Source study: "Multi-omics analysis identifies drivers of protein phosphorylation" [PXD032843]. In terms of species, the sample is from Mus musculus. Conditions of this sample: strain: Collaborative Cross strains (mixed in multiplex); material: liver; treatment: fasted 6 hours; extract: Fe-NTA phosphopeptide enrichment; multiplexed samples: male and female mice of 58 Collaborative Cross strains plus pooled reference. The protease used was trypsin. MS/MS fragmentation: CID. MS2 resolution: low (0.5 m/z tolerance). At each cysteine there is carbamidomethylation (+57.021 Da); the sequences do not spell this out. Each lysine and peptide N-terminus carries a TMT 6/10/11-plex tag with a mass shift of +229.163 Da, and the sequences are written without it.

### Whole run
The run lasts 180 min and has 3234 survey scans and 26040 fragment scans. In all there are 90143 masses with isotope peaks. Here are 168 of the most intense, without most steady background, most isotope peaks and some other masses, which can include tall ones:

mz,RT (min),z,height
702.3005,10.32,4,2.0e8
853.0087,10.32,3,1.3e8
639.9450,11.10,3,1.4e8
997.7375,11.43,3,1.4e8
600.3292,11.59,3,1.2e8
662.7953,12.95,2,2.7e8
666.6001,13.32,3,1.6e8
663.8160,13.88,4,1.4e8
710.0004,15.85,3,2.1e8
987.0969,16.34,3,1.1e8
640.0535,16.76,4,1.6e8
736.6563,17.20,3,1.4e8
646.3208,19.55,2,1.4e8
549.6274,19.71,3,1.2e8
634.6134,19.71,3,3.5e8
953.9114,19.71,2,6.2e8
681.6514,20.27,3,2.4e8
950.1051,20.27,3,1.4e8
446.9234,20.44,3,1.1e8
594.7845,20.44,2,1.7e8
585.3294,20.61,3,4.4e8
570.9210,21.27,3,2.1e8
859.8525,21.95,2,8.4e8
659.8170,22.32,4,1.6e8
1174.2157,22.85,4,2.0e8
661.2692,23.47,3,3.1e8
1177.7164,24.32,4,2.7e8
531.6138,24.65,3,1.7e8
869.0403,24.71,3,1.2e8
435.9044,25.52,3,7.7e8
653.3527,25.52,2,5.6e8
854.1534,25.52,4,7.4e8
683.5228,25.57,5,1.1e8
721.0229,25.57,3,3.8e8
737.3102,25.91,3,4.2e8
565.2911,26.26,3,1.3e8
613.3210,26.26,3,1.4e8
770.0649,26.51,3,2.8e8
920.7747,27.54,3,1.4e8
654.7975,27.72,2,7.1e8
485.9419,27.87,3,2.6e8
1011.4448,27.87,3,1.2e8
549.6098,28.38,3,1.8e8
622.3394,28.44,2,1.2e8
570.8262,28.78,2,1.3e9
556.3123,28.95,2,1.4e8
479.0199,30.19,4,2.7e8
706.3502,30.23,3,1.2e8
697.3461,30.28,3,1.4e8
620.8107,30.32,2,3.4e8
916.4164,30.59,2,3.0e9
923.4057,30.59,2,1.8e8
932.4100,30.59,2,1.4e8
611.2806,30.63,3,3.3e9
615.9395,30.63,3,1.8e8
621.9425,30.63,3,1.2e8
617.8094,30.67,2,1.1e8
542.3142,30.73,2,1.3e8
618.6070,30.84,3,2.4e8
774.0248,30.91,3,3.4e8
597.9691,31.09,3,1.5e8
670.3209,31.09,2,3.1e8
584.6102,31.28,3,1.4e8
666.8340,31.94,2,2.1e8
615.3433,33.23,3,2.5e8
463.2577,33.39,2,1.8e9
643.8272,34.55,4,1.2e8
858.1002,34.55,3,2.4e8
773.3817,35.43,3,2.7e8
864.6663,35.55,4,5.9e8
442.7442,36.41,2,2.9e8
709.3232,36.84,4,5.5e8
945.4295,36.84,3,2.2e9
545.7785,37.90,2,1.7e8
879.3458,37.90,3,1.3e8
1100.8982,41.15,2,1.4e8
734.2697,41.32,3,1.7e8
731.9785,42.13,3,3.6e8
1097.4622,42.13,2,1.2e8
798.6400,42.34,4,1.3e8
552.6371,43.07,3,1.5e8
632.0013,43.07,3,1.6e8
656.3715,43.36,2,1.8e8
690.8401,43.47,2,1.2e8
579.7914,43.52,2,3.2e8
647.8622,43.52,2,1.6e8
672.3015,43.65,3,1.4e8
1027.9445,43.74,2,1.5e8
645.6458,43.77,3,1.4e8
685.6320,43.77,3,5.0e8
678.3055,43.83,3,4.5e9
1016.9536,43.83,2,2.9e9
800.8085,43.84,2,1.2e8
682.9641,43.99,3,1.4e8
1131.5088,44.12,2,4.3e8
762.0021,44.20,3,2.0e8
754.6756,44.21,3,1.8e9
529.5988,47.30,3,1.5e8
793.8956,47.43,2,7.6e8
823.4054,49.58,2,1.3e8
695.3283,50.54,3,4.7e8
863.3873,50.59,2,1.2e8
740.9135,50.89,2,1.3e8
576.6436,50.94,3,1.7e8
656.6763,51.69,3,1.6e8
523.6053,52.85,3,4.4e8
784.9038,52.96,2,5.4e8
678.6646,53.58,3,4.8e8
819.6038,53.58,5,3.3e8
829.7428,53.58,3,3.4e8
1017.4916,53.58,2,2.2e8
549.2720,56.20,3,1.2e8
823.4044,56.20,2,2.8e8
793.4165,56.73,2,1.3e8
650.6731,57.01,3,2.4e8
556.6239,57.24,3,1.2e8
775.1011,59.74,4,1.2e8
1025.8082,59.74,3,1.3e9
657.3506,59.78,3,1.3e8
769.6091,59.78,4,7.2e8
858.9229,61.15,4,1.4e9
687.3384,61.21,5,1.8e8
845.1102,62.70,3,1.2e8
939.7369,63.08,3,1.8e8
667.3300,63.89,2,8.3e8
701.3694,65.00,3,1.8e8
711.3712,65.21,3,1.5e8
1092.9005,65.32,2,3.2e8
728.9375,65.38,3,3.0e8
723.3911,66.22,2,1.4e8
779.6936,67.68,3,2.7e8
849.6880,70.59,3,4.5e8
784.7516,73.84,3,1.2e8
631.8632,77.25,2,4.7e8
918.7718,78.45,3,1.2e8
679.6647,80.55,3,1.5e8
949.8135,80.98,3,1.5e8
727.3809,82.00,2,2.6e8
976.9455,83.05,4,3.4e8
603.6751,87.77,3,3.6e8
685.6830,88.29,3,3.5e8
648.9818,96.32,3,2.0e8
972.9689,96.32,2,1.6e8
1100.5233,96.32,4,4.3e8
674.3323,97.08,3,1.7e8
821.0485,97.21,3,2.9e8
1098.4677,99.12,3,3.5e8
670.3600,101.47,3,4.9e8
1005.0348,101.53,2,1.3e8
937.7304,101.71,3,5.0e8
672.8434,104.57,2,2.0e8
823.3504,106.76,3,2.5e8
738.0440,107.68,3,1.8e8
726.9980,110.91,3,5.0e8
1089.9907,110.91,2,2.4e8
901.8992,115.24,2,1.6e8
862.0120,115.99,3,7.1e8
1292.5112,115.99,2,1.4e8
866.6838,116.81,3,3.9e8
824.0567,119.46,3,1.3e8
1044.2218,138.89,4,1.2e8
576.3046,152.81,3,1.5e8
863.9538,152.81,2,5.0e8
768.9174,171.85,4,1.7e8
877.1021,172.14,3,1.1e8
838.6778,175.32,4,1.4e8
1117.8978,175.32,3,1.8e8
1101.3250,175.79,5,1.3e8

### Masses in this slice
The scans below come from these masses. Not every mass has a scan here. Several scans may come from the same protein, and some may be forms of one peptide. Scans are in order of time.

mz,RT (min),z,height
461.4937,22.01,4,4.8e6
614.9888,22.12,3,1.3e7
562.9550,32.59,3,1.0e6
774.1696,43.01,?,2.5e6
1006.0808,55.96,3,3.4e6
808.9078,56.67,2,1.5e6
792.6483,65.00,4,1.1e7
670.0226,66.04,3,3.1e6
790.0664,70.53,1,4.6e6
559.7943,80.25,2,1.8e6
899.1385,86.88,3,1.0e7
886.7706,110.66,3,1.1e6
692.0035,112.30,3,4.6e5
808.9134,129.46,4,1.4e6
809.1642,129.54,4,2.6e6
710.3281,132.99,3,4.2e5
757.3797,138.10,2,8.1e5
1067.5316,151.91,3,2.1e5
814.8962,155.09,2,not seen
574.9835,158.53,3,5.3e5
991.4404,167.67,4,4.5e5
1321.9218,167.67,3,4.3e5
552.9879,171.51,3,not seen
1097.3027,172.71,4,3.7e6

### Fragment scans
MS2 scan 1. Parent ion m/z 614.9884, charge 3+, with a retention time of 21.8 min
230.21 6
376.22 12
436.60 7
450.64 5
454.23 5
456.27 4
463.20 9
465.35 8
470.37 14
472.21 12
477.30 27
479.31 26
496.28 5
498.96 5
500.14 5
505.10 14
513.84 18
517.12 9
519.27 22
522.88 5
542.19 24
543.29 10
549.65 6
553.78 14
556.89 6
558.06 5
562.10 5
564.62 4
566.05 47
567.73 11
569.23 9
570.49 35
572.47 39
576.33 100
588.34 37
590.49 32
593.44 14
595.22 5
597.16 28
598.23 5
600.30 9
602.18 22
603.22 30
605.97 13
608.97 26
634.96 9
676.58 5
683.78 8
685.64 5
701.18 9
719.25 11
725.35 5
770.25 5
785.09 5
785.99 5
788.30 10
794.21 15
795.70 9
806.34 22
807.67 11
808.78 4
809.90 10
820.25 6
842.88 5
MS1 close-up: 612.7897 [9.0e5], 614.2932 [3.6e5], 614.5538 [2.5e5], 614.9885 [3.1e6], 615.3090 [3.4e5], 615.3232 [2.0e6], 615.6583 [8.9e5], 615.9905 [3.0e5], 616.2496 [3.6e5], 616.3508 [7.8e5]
Ranked matches:
- RSS(ph)PYHSELTK (confidence 0.80)
- RS(ph)SPYHSELTK (confidence 0.15)
From: Protein SREK1IP1 (Srek1ip1, Q4V9W2)
Matched peaks (best match):
| m/z | ion |
|---|---|
| 376.22 | y1 |
| 470.37 | b6-H3PO4++ |
| 472.21 | y6++ |
| 477.30 | y2 |
| 513.84 | b7-H3PO4++ |
| 519.27 | b6++ |
| 542.19 | b3-H3PO4 |
| 543.29 | b3-H3PO4 isotope |
| 553.78 | y7++ or b7-H2O++ |
| 590.49 | y3 |
| 602.18 | y8++ |
| 608.97 | prec-H2O+++ |
| 634.96 | b9-H3PO4++ |
| 683.78 | b9++ |
| 719.25 | y4 or b4-H2O |
| 806.34 | y5 |

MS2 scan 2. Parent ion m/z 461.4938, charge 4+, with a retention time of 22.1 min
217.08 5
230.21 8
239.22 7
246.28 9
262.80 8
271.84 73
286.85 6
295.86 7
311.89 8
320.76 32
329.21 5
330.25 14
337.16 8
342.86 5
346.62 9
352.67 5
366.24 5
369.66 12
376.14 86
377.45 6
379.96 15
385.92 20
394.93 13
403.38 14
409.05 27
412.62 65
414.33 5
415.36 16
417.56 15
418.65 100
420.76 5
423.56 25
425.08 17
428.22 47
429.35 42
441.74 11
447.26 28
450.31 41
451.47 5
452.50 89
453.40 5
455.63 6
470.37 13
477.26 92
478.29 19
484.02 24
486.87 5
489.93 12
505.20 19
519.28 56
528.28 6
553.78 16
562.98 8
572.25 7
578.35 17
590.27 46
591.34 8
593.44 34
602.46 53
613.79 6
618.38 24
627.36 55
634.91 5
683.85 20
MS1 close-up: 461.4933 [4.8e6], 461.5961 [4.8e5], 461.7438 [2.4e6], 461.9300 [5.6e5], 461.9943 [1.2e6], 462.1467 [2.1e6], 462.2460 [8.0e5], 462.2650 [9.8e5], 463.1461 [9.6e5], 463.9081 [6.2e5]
Ranked matches:
- RSS(ph)PYHSELTK (confidence 0.80)
- RS(ph)SPYHSELTK (confidence 0.15)
From: Protein SREK1IP1 (Srek1ip1, Q4V9W2)
Matched peaks (best match):
| m/z | ion |
|---|---|
| 271.84 | b3-H3PO4++ |
| 320.76 | b3++ |
| 376.14 | y1 |
| 418.65 | b8+++ |
| 441.74 | b5-H2O++ |
| 470.37 | b6-H3PO4++ |
| 477.26 | y2 |
| 478.29 | y2 isotope |
| 519.28 | b6++ |
| 553.78 | y7++ or b7-H2O++ |
| 562.98 | b7++ |
| 572.25 | y3-H2O |
| 578.35 | b8-H3PO4++ |
| 590.27 | y3 |
| 591.34 | y3 isotope |
| 602.46 | y8++ |
| 618.38 | b8-H2O++ |
| 627.36 | b8++ |
| 634.91 | b9-H3PO4++ |
| 683.85 | b9++ |

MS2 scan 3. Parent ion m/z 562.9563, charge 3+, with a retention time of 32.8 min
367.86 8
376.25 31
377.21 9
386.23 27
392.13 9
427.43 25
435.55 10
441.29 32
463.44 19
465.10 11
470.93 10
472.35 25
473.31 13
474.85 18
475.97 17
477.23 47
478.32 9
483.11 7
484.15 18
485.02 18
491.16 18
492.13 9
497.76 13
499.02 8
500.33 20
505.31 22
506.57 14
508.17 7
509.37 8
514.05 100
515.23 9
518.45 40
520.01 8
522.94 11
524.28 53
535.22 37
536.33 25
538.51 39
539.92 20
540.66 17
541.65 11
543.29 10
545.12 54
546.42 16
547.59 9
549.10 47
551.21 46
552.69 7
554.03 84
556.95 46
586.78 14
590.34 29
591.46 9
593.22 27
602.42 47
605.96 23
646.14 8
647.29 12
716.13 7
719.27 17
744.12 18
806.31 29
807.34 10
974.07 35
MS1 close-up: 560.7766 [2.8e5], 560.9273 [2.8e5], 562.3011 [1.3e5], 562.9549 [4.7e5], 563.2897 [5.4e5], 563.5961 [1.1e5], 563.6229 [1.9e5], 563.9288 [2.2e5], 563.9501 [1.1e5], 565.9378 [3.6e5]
Ranked matches:
- SS(ph)PYHSELTK (confidence 0.85)
- S(ph)SPYHSELTK (confidence 0.15)
From: Protein SREK1IP1 (Srek1ip1, Q4V9W2)
Matched peaks (best match):
| m/z | ion |
|---|---|
| 376.25 | y1 |
| 377.21 | y1 isotope |
| 386.23 | b2-H3PO4 |
| 392.13 | b5-H3PO4++ |
| 441.29 | b5++ |
| 472.35 | y6++ |
| 477.23 | y2 |
| 478.32 | y2 isotope |
| 483.11 | b3-H3PO4 |
| 484.15 | b2 |
| 500.33 | b7-H3PO4++ |
| 549.10 | b7++ |
| 554.03 | y7++ |
| 590.34 | y3 |
| 591.46 | y3 isotope |
| 602.42 | y8++ |
| 605.96 | b8++ |
| 716.13 | a4 |
| 719.27 | y4 |
| 744.12 | b4 |
| 806.31 | y5 |
| 807.34 | y5 isotope |

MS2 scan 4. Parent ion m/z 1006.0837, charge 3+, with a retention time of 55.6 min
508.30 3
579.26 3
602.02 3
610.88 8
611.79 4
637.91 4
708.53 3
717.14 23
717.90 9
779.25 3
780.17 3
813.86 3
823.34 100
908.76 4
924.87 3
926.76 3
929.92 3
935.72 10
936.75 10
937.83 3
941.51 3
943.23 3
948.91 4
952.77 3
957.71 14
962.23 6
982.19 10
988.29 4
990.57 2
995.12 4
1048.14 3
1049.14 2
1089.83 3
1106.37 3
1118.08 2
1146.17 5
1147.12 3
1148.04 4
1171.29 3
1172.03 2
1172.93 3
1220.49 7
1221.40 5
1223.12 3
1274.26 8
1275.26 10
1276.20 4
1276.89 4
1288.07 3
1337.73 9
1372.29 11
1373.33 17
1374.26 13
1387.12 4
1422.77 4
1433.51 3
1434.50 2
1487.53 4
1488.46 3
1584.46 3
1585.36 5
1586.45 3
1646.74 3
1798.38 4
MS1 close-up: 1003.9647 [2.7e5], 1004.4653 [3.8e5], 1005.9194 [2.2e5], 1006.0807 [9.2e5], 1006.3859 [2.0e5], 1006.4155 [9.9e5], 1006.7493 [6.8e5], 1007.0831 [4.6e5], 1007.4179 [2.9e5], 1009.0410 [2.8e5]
Ranked matches:
- SCEEES(ph)DPEPDPDPDTQAEAYVAR (confidence 0.65)
- S(ph)CEEESDPEPDPDPDTQAEAYVAR (confidence 0.25)
From: F-box/WD repeat-containing protein 9 (Fbxw9, F8VPX2)
Matched peaks (best match):
| m/z | ion |
|---|---|
| 508.30 | y4 |
| 579.26 | y5 |
| 610.88 | y11++ |
| 717.14 | b4-H2O or y13++ |
| 779.25 | y7 |
| 823.34 | y15++ |
| 935.72 | y17++ |
| 1048.14 | b7-H3PO4 |
| 1049.14 | b7-H3PO4 isotope |
| 1146.17 | b7 |
| 1147.12 | b7 isotope |
| 1220.49 | y11 |
| 1274.26 | b9-H3PO4 |
| 1372.29 | b9 |
| 1584.46 | b11 |

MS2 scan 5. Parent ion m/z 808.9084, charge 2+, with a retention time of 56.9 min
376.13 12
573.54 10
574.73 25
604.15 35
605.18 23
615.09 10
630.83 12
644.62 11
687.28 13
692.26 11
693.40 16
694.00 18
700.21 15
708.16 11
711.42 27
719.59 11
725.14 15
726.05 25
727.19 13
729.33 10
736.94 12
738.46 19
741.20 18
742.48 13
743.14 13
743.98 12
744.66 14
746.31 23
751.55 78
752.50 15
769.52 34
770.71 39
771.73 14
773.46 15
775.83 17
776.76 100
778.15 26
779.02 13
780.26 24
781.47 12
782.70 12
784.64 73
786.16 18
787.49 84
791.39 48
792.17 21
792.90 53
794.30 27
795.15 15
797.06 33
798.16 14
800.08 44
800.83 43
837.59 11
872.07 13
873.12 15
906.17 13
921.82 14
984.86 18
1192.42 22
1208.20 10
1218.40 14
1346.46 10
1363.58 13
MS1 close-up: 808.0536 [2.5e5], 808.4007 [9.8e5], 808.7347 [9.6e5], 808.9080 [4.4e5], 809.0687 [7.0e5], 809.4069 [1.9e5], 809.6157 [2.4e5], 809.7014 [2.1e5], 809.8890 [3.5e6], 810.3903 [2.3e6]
Ranked matches: no reliable match

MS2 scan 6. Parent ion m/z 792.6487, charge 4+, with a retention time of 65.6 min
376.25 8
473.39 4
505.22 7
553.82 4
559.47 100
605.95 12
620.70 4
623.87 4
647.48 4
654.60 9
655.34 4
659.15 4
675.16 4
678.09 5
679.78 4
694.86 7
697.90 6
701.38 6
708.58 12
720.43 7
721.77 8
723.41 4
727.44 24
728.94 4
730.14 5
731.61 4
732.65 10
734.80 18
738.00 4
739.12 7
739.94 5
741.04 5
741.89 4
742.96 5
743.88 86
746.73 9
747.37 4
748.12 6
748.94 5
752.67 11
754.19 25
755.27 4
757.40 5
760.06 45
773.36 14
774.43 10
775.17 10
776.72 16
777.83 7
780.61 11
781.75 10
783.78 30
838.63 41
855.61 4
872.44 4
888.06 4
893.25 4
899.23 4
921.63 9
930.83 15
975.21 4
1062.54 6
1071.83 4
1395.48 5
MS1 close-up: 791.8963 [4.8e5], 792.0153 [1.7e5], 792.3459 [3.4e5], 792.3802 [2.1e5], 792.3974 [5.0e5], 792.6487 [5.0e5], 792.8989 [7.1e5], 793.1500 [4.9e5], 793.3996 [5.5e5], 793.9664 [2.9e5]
Ranked matches:
- RNEAFVCKPDPSPPS(ph)PSEEEK (confidence 0.75)
- RNEAFVCKPDPS(ph)PPSPSEEEK (confidence 0.15)
- RNEAFVCKPDPSPPSPS(ph)EEEK (confidence 0.10)
From: Isoform 1 of Protein scribble homolog (Scrib, Q80U72-1) (or a close relative)
Matched peaks (best match):
| m/z | ion |
|---|---|
| 376.25 | y1 |
| 505.22 | y2 |
| 559.47 | b10+++ |
| 605.95 | y9-H3PO4++ |
| 697.90 | y11-H3PO4++ |
| 708.58 | b15-H3PO4+++ |
| 732.65 | b8++ |
| 746.73 | y11++ |
| 773.36 | b16+++ |
| 838.63 | b10++ |
| 921.63 | b12-H2O++ |
| 930.83 | b12++ |
| 1395.48 | y10 |

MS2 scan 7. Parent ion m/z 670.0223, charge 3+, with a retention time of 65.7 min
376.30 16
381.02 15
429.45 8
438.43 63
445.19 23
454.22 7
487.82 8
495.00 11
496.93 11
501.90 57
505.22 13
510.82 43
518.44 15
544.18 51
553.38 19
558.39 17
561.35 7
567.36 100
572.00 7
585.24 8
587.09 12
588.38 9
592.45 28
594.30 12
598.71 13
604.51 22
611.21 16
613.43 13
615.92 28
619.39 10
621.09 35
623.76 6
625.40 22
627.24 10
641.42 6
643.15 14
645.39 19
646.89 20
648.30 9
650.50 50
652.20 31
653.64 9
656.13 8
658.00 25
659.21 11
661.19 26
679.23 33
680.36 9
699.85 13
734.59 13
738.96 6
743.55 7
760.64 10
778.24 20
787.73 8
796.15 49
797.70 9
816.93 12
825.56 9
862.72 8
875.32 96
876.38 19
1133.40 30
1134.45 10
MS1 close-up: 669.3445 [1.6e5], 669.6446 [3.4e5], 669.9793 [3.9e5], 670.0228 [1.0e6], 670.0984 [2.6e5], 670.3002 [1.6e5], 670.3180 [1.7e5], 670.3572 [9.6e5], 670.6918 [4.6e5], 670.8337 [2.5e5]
Ranked matches:
- QHSSGT(ph)LLPVSSEK (confidence 0.45)
- QHS(ph)SGTLLPVSSEK (confidence 0.30)
- QHSS(ph)GTLLPVSSEK (confidence 0.25)
From: Exocyst complex component 1 (Exoc1, Q5PPR2)
Matched peaks (best match):
| m/z | ion |
|---|---|
| 376.30 | y1 |
| 438.43 | y6++ |
| 454.22 | b6++ |
| 495.00 | y7++ or b2 |
| 505.22 | y2 |
| 510.82 | b7++ |
| 518.44 | b8-H3PO4++ or y13-H3PO4+++ |
| 567.36 | b8++ |
| 615.92 | b9++ |
| 652.20 | b4-NH3 |
| 661.19 | y4-H2O or y10-H2O++ |
| 679.23 | y4 |
| 680.36 | y4 isotope |
| 699.85 | b11-H2O++ |
| 778.24 | y5 |
| 816.93 | b13++ or y13-H2O++ |
| 875.32 | y6 |
| 876.38 | y6 isotope |
| 1133.40 | b8 |
| 1134.45 | b8 isotope |

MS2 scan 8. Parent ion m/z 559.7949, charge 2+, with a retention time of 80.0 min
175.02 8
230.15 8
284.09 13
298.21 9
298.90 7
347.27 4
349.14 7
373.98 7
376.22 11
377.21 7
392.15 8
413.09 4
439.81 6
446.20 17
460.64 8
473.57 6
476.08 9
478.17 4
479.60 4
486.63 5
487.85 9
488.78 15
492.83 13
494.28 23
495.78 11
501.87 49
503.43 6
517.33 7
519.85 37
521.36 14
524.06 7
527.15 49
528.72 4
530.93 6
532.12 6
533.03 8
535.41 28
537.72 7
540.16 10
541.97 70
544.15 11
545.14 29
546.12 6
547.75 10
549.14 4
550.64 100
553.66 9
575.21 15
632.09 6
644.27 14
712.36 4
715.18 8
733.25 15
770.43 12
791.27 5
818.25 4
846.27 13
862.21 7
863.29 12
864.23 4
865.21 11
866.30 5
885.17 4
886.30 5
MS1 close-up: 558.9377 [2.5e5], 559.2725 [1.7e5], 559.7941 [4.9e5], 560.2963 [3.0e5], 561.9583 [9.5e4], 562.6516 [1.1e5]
Ranked matches:
- FS(ph)VSTLR (confidence 0.95)
From: Cytochrome P450 2D26 (Cyp2d26, Q8CIM7) (or a close relative)
Matched peaks:
| m/z | ion |
|---|---|
| 175.02 | y1 |
| 349.14 | a1 |
| 446.20 | b2-H3PO4 |
| 476.08 | y4 |
| 544.15 | b2 |
| 545.14 | b3-H3PO4 |
| 546.12 | b3-H3PO4 isotope |
| 550.64 | prec-H2O++ |
| 575.21 | y5 |
| 644.27 | y6-H3PO4 |
| 712.36 | b4-H2O |
| 733.25 | b5-H3PO4 |

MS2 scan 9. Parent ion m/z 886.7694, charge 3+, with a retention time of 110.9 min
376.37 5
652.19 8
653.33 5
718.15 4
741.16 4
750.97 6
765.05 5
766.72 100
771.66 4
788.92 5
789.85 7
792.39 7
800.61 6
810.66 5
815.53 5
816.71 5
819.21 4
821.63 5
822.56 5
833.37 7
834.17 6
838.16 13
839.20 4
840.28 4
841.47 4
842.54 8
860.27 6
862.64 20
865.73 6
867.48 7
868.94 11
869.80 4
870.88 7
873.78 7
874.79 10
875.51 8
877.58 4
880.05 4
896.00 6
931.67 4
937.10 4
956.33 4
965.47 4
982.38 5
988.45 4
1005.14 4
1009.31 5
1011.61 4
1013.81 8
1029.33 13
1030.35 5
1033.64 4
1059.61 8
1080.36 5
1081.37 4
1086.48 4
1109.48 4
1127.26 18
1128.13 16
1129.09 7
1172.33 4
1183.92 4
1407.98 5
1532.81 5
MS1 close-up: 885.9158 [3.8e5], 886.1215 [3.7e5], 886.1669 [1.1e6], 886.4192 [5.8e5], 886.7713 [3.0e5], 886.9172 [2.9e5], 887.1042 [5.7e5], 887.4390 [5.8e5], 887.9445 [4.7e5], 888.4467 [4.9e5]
Ranked matches:
- QESGSS(ph)LEPPSGLALEDGAHVLR (confidence 0.40)
- QESGS(ph)SLEPPSGLALEDGAHVLR (confidence 0.35)
- QES(ph)GSSLEPPSGLALEDGAHVLR (confidence 0.15)
From: Trafficking protein particle complex subunit 10 (Trappc10, Q3TLI0)
Matched peaks (best match):
| m/z | ion |
|---|---|
| 652.19 | y6 |
| 718.15 | b5 |
| 766.72 | y15++ |
| 789.85 | b13++ |
| 965.47 | y19-H3PO4++ |
| 1009.31 | y9 |
| 1029.33 | b8-H3PO4 |
| 1030.35 | b8-H3PO4 isotope |
| 1080.36 | y10 |
| 1081.37 | y10 isotope |
| 1086.48 | y21++ |
| 1127.26 | b8 |
| 1128.13 | b8 isotope |

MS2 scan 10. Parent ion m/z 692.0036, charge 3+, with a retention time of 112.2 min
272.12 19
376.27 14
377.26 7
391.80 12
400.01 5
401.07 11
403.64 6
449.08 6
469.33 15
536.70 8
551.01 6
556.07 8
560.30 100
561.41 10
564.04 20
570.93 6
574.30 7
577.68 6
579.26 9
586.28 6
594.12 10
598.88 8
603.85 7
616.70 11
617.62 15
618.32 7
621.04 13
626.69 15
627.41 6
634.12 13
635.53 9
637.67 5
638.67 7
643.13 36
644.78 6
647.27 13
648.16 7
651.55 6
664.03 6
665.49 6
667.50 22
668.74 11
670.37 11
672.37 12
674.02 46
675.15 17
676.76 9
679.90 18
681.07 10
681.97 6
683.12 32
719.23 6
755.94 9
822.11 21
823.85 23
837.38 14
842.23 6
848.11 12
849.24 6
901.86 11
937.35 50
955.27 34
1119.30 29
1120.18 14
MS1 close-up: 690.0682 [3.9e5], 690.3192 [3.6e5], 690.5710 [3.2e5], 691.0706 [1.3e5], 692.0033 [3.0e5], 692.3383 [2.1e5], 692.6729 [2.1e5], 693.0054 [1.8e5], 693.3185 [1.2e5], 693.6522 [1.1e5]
Ranked matches:
- TVS(ph)ASSLPSLEEYEPR (confidence 0.35)
- TVSAS(ph)SLPSLEEYEPR (confidence 0.25)
- TVSASS(ph)LPSLEEYEPR (confidence 0.15)
- T(ph)VSASSLPSLEEYEPR (confidence 0.10)
From: Probable helicase with zinc finger domain (Helz, Q6DFV5)
Matched peaks (best match):
| m/z | ion |
|---|---|
| 272.12 | y2 |
| 401.07 | y3 |
| 560.30 | y9++ |
| 564.04 | y4 |
| 577.68 | b10-H3PO4++ |
| 616.70 | y10++ |
| 617.62 | b10-H2O++ |
| 626.69 | b10++ |
| 755.94 | b12++ |
| 822.11 | y6 |
| 837.38 | b13++ |
| 842.23 | b6 |
| 901.86 | b14++ |
| 937.35 | b7-H2O |
| 955.27 | b7 |
| 1119.30 | y9 |
| 1120.18 | y9 isotope |

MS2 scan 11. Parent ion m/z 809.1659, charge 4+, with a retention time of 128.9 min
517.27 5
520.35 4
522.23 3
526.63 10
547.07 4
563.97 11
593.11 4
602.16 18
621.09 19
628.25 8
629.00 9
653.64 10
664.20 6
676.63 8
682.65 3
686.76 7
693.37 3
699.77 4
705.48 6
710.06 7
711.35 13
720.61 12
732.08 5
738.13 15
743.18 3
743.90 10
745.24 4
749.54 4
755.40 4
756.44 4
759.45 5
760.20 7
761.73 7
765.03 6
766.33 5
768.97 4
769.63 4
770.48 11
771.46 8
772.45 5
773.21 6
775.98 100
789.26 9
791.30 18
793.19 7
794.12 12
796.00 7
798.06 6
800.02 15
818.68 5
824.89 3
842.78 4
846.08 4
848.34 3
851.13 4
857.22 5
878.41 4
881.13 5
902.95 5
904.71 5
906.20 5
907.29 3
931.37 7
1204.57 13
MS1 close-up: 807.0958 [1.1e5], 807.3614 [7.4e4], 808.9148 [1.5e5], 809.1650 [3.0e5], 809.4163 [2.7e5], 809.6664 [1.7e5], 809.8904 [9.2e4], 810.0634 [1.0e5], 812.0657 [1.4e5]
Ranked matches:
- EKPELAEPSHLNGPSS(ph)DLEAAFLSR selected as M+1 (confidence 0.45)
- EKPELAEPSHLNGPS(ph)SDLEAAFLSR selected as M+1 (confidence 0.40)
From: Serine/threonine-protein kinase WNK1 (Wnk1, P83741), if the peptide is right
Matched peaks (best match):
| m/z | ion |
|---|---|
| 522.23 | y4 |
| 563.97 | b6++ |
| 602.16 | b12+++ |
| 621.09 | b13+++ |
| 653.64 | b14+++ |
| 720.61 | b9++ |
| 738.13 | b16+++ |
| 743.90 | b17-H3PO4+++ |
| 789.26 | b10++ |

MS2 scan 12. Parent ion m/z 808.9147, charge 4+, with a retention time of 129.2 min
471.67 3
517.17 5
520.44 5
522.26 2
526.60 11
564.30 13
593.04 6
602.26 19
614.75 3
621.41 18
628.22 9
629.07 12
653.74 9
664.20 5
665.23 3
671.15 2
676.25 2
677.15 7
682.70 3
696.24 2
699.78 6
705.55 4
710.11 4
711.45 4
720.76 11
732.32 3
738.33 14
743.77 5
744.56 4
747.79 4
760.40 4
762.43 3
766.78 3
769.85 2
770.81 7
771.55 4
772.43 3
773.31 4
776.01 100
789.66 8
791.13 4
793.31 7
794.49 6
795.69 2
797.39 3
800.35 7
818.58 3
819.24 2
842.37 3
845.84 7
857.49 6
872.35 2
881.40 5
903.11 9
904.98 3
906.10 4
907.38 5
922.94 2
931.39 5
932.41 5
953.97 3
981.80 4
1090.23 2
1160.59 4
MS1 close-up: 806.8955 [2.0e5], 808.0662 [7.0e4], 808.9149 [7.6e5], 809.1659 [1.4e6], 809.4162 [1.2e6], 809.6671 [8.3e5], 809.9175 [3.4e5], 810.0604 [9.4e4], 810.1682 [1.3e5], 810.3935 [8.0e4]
Ranked matches:
- EKPELAEPS(ph)HLNGPSSDLEAAFLSR (confidence 0.50)
- EKPELAEPSHLNGPSS(ph)DLEAAFLSR (confidence 0.25)
- EKPELAEPSHLNGPS(ph)SDLEAAFLSR (confidence 0.20)
From: Serine/threonine-protein kinase WNK1 (Wnk1, P83741)
Matched peaks (best match):
| m/z | ion |
|---|---|
| 522.26 | y4 |
| 564.30 | b6++ |
| 628.22 | b7++ |
| 664.20 | y6 |
| 711.45 | b9-H3PO4++ |
| 720.76 | y20-H2O+++ |
| 738.33 | b16+++ |
| 793.31 | y7 |

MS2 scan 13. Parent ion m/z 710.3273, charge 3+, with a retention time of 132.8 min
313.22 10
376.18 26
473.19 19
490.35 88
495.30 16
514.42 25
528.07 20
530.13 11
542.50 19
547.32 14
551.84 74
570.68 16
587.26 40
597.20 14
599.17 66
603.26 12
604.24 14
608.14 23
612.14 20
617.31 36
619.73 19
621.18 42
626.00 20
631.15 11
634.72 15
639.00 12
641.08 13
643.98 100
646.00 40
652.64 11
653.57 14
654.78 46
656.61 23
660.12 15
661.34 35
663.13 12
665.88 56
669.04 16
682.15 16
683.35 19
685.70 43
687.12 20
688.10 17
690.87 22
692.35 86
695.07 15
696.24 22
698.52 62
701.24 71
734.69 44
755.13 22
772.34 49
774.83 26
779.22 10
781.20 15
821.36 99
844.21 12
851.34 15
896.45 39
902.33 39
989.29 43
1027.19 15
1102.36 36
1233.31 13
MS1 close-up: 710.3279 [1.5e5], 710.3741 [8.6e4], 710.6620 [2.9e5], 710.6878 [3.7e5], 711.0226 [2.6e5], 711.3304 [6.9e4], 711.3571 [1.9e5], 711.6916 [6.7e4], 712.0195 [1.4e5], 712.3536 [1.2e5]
Ranked matches:
- FSGGY(ph)PALMDCMNK (confidence 0.65)
- FS(ph)GGYPALMDCMNK (confidence 0.30)
From: Protein NipSnap homolog 1 (Nipsnap1, O55125)
Matched peaks (best match):
| m/z | ion |
|---|---|
| 376.18 | y1 |
| 473.19 | y2-NH3 |
| 490.35 | y2 |
| 495.30 | b7++ |
| 514.42 | y6++ |
| 551.84 | b8++ |
| 570.68 | y7++ |
| 603.26 | y3-H2O |
| 604.24 | y3-NH3 |
| 608.14 | b9-H2O++ |
| 617.31 | b9++ |
| 621.18 | y3 |
| 654.78 | y9++ |
| 665.88 | b10-H2O++ |
| 755.13 | b11++ |
| 781.20 | y4 |
| 821.36 | b5 |
| 896.45 | y5 |
| 989.29 | b7 |
| 1027.19 | y6 |
| 1102.36 | b8 |
| 1233.31 | b9 |

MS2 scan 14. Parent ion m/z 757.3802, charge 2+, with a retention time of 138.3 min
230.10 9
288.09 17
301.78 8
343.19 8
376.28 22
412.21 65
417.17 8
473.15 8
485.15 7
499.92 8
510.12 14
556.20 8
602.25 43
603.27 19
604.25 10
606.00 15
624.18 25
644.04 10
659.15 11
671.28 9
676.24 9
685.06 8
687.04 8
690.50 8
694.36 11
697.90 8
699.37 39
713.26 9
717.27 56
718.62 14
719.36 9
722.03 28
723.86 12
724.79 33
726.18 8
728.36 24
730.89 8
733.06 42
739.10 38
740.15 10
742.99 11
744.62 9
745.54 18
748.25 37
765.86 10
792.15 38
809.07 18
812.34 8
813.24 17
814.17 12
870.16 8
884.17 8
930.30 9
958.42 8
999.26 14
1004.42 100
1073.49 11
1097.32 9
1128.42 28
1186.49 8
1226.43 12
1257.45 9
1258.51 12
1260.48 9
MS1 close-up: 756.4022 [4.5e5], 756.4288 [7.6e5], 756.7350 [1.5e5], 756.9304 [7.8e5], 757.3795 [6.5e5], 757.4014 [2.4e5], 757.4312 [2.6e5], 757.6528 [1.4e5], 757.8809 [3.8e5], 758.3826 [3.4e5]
Ranked matches:
- LS(ph)PDFVEELR (confidence 0.99)
From: Isoform 1 of Protein scribble homolog (Scrib, Q80U72-1) (or a close relative)
Matched peaks:
| m/z | ion |
|---|---|
| 288.09 | y2 |
| 343.19 | b1 |
| 412.21 | b2-H3PO4 |
| 417.17 | y3 |
| 510.12 | b2 |
| 624.18 | b4-H3PO4 |
| 748.25 | prec-H2O++ |
| 792.15 | y6 |
| 1004.42 | y8 |
| 1073.49 | y9-H3PO4 |
| 1097.32 | b7 |
| 1128.42 | b8-H3PO4 |
| 1226.43 | b8 |

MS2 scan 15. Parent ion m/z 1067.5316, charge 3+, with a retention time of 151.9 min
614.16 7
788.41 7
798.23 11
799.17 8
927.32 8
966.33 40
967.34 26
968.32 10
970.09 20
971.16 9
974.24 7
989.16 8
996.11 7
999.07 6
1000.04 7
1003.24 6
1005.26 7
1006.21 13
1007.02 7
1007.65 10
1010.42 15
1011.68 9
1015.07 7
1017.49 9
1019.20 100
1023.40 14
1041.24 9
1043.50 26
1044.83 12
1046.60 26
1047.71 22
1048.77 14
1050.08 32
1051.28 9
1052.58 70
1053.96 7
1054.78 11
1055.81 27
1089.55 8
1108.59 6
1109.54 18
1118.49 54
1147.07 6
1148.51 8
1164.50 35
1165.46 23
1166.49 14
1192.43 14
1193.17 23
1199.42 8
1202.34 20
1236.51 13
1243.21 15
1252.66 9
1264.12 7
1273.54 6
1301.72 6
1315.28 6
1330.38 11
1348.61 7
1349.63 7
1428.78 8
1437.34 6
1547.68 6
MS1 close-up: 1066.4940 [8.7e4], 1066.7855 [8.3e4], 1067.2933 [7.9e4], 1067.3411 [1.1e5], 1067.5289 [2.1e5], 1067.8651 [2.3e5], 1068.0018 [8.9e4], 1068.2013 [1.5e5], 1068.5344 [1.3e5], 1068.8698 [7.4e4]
Ranked matches:
- LAEAPSPAPTPSPTPLEDFGLQTSAS(ph)PGR (confidence 0.55)
- LAEAPSPAPTPSPTPLEDFGLQTS(ph)ASPGR (confidence 0.15)
- LAEAPSPAPTPSPT(ph)PLEDFGLQTSASPGR (confidence 0.10)
- LAEAPSPAPTPSPTPLEDFGLQT(ph)SASPGR (confidence 0.05)
From: Isoform 1 of Protein scribble homolog (Scrib, Q80U72-1) (or a close relative)
Matched peaks (best match):
| m/z | ion |
|---|---|
| 927.32 | y17++ |
| 966.33 | b8 |
| 967.34 | b8 isotope |
| 970.09 | y19-H3PO4++ |
| 1019.20 | y19++ |
| 1118.49 | y21++ |
| 1164.50 | b10 |
| 1165.46 | b10 isotope |
| 1193.17 | y23-H2O++ |
| 1202.34 | y23++ |
| 1348.61 | b12 |

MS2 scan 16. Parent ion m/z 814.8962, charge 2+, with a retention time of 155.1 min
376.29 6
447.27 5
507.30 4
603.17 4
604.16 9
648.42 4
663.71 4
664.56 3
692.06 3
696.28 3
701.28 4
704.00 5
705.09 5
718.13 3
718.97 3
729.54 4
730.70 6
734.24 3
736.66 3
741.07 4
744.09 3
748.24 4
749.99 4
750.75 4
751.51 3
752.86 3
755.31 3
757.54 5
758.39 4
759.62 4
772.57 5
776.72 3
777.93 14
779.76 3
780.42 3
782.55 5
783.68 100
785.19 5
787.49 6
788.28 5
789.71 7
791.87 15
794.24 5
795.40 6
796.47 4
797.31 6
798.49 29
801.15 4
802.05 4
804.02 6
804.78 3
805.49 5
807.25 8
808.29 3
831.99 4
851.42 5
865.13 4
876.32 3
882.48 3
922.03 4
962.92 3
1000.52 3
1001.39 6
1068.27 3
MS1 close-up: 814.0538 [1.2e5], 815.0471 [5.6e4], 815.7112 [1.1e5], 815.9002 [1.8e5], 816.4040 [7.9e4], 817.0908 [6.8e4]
Ranked matches: no confident match

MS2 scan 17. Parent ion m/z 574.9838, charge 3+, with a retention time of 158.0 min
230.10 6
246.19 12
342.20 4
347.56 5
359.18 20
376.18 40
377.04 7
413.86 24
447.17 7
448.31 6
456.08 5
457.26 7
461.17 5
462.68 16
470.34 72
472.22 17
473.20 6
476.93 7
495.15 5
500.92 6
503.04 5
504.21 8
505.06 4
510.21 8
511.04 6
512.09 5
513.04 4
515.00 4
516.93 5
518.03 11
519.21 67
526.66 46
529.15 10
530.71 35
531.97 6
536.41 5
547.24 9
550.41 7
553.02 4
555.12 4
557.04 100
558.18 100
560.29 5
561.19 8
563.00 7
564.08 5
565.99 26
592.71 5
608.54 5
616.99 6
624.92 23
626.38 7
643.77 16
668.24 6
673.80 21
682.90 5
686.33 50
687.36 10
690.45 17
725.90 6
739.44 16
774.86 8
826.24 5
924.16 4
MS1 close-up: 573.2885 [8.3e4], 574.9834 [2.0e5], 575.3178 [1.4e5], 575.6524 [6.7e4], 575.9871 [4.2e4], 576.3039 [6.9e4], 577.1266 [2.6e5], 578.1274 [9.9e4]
Ranked matches:
- TPSS(ph)QNLLTLLAR (confidence 0.40)
- T(ph)PSSQNLLTLLAR (confidence 0.35)
- TPS(ph)SQNLLTLLAR (confidence 0.15)
From: Serine/threonine-protein kinase ULK1 (Ulk1, O70405)
Matched peaks (best match):
| m/z | ion |
|---|---|
| 246.19 | y2 |
| 359.18 | y3 |
| 413.86 | b6-H3PO4++ |
| 457.26 | y8++ |
| 462.68 | b6++ |
| 470.34 | b7-H3PO4++ |
| 472.22 | y4 |
| 473.20 | y4 isotope |
| 510.21 | b7-H2O++ |
| 519.21 | b7++ |
| 526.66 | b8-H3PO4++ |
| 673.80 | b10-H2O++ |
| 686.33 | y6 |
| 687.36 | y6 isotope |
| 690.45 | b11-H3PO4++ |
| 725.90 | b12-H3PO4++ |
| 739.44 | b11++ |
| 774.86 | b12++ |

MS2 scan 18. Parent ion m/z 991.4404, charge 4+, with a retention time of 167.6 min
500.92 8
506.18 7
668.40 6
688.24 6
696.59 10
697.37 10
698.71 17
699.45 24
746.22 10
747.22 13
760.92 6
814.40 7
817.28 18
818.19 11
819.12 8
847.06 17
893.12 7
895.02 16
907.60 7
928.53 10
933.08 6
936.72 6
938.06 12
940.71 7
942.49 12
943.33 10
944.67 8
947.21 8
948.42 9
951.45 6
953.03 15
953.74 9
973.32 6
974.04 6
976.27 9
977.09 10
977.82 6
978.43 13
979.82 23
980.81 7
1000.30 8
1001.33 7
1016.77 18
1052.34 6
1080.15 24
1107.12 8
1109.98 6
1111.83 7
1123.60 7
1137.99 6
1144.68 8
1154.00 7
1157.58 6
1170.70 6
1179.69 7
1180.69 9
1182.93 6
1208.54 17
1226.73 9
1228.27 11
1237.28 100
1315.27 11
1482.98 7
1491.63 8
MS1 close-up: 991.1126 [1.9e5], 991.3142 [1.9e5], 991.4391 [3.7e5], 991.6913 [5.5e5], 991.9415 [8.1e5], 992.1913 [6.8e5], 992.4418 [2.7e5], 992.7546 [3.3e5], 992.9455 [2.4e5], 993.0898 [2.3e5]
Ranked matches:
- AEEEECENDGVGGSLLCSYGT(ph)PPDSPGNLLSFPR (confidence 0.25)
- AEEEECENDGVGGSLLCSYGTPPDS(ph)PGNLLSFPR (confidence 0.25)
- AEEEECENDGVGGSLLCS(ph)YGTPPDSPGNLLSFPR (confidence 0.10)
- AEEEECENDGVGGS(ph)LLCSYGTPPDSPGNLLSFPR (confidence 0.10)
From: Phosphatidylinositol 5-phosphate 4-kinase type-2 beta (Pip4k2b, Q80XI4), if the peptide is right
Matched peaks (best match):
| m/z | ion |
|---|---|
| 500.92 | y9++ |
| 506.18 | y4 |
| 688.24 | b4 |
| 817.28 | b5 |
| 818.19 | b5 isotope |
| 847.06 | b14++ |
| 974.04 | y18-H3PO4++ |
| 1179.69 | y21++ |
| 1208.54 | y22++ |
| 1491.63 | b11 |

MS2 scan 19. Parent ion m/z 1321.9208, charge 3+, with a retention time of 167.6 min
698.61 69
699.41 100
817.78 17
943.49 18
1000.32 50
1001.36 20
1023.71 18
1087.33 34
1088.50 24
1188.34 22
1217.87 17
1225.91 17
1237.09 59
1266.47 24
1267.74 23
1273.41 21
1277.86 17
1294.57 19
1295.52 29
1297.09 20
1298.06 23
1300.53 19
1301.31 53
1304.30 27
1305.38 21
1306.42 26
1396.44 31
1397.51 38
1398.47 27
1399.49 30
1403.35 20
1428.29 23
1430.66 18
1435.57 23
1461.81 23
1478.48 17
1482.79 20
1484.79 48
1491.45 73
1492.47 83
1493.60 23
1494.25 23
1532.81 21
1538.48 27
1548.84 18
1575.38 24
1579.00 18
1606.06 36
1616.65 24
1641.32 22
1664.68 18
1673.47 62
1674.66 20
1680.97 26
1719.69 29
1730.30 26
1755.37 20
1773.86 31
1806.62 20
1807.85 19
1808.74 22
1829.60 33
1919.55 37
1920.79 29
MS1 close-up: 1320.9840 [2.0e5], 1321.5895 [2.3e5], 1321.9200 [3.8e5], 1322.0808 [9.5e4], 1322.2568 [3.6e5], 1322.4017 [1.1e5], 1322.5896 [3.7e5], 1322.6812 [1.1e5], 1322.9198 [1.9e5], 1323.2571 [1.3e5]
Ranked matches:
- AEEEECENDGVGGSLLCSYGT(ph)PPDSPGN(deam)LLSFPR (confidence 0.60)
From: Phosphatidylinositol 5-phosphate 4-kinase type-2 beta (Pip4k2b, Q80XI4), if the peptide is right
Matched peaks:
| m/z | ion |
|---|---|
| 699.41 | y13++ |
| 943.49 | y17++ |
| 1023.71 | y18++ |
| 1087.33 | y20-H3PO4++ |
| 1237.09 | y23++ |
| 1300.53 | y12 |
| 1397.51 | y13 |
| 1398.47 | y13 isotope |
| 1491.45 | b11 |
| 1492.47 | b11 isotope |
| 1494.25 | y28++ |
| 1616.65 | b28++ |
| 1673.47 | b29++ |
| 1680.97 | b30-H3PO4++ |

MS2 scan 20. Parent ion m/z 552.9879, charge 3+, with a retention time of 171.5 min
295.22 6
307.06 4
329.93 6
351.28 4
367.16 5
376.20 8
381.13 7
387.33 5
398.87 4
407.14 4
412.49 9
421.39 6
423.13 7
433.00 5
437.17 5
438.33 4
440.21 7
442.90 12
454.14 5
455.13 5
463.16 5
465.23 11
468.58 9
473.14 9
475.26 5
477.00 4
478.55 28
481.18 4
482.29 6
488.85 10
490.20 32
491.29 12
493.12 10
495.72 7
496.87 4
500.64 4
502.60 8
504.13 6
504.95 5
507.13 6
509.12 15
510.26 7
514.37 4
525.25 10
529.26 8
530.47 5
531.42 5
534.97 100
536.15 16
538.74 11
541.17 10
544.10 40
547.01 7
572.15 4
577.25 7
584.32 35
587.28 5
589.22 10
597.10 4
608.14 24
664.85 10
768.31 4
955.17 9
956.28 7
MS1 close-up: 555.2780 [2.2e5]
Ranked matches:
- LNS(ph)FIALVNK (confidence 0.90)
From: Cytochrome P450 2D26 (Cyp2d26, Q8CIM7)
Matched peaks:
| m/z | ion |
|---|---|
| 376.20 | y1 |
| 387.33 | y5++ |
| 442.90 | b5++ |
| 473.14 | y2-NH3 |
| 478.55 | b6++ |
| 490.20 | y2 |
| 491.29 | y2 isotope |
| 534.97 | b7++ |
| 584.32 | b8++ |
| 589.22 | y3 |
| 955.17 | b6 |
| 956.28 | b6 isotope |

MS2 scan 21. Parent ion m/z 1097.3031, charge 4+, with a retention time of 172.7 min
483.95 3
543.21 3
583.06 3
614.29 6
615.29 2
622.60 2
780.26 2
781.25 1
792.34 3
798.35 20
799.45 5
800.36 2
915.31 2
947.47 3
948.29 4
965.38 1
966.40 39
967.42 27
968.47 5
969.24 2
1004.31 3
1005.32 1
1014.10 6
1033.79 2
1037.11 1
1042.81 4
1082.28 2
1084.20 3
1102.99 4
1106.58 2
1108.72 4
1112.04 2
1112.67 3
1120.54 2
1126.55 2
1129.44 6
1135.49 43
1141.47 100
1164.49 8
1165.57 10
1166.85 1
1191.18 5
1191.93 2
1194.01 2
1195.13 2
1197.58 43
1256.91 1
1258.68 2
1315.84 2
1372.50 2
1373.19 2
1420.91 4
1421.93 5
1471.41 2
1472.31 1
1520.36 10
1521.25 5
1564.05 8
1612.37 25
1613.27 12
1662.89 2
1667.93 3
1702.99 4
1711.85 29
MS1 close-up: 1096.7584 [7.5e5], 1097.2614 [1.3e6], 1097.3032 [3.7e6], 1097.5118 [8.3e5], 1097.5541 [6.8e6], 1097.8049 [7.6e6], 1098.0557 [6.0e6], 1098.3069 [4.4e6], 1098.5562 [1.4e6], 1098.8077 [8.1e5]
Ranked matches:
- LAEAPSPAPTPSPTPLEDFGLQTSASPGRLS(ph)PDFVEELR (confidence 0.45)
- LAEAPSPAPTPSPTPLEDFGLQTSAS(ph)PGRLSPDFVEELR (confidence 0.30)
- LAEAPSPAPTPSPTPLEDFGLQTS(ph)ASPGRLSPDFVEELR (confidence 0.05)
From: Isoform 1 of Protein scribble homolog (Scrib, Q80U72-1) (or a close relative)
Matched peaks (best match):
| m/z | ion |
|---|---|
| 543.21 | b3 |
| 614.29 | b4 |
| 615.29 | b4 isotope |
| 780.26 | b6-H2O |
| 781.25 | b6-H2O isotope |
| 798.35 | b6 |
| 799.45 | b6 isotope |
| 947.47 | y25+++ |
| 966.40 | b8 |
| 967.42 | b8 isotope |
| 1004.31 | y8 |
| 1005.32 | y8 isotope |
| 1420.91 | y25++ |

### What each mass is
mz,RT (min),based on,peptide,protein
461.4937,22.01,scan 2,RSS(ph)PYHSELTK (site uncertain),Srek1ip1
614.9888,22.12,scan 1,RSS(ph)PYHSELTK (site uncertain),Srek1ip1
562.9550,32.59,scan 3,SS(ph)PYHSELTK (site uncertain),Srek1ip1
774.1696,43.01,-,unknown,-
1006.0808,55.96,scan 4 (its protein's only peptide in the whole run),SCEEES(ph)DPEPDPDPDTQAEAYVAR (site uncertain),Fbxw9 (rests on one peptide)
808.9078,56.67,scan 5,unknown,-
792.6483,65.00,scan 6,RNEAFVCKPDPSPPS(ph)PSEEEK (site uncertain),Scrib (or a close relative)
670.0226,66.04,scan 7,QHSSGT(ph)LLPVSSEK (site uncertain),Exoc1
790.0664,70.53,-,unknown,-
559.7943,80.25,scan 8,FS(ph)VSTLR,Cyp2d26 (or a close relative)
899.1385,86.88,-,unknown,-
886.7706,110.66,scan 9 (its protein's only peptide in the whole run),QESGSS(ph)LEPPSGLALEDGAHVLR (site uncertain),Trappc10 (rests on one peptide)
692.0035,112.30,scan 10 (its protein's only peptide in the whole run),TVS(ph)ASSLPSLEEYEPR (site uncertain),Helz (rests on one peptide)
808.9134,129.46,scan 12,EKPELAEPS(ph)HLNGPSSDLEAAFLSR (site uncertain),Wnk1
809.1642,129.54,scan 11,EKPELAEPSHLNGPSS(ph)DLEAAFLSR selected as M+1 (only a guess),"Wnk1, if the peptide is right"
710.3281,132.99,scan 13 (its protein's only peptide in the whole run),FSGGY(ph)PALMDCMNK (site uncertain),Nipsnap1 (rests on one peptide)
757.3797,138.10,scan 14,LS(ph)PDFVEELR,Scrib (or a close relative)
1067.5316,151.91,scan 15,LAEAPSPAPTPSPTPLEDFGLQTSAS(ph)PGR (site uncertain),Scrib (or a close relative)
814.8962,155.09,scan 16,unknown,-
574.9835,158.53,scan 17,TPSS(ph)QNLLTLLAR (site uncertain),Ulk1
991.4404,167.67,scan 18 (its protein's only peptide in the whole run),AEEEECENDGVGGSLLCSYGT(ph)PPDSPGNLLSFPR (only a guess),"Pip4k2b, if the peptide is right (rests on one peptide)"
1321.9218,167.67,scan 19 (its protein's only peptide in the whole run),AEEEECENDGVGGSLLCSYGT(ph)PPDSPGN(deam)LLSFPR (uncertain),"Pip4k2b, if the peptide is right (rests on one peptide)"
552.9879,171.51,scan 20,LNS(ph)FIALVNK,Cyp2d26
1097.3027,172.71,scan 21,LAEAPSPAPTPSPTPLEDFGLQTSASPGRLS(ph)PDFVEELR (site uncertain),Scrib (or a close relative)

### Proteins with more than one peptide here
- Scans 1, 2 and 3: 2 peptides of Protein SREK1IP1 (Srek1ip1, Q4V9W2). These scans cover residues 142-152 of its 153 residues.
- Scans 6, 14, 15 and 21: 4 peptides of Isoform 1 of Protein scribble homolog (Scrib, Q80U72-1). These scans cover residues 492-512 and 1518-1556 of its 1612 residues. Each could also come from a close relative.
- Scans 8 and 20: 2 peptides of Cytochrome P450 2D26 (Cyp2d26, Q8CIM7). These scans cover residues 137-143 and 247-256 of its 500 residues. 1 of the peptides could also come from a close relative.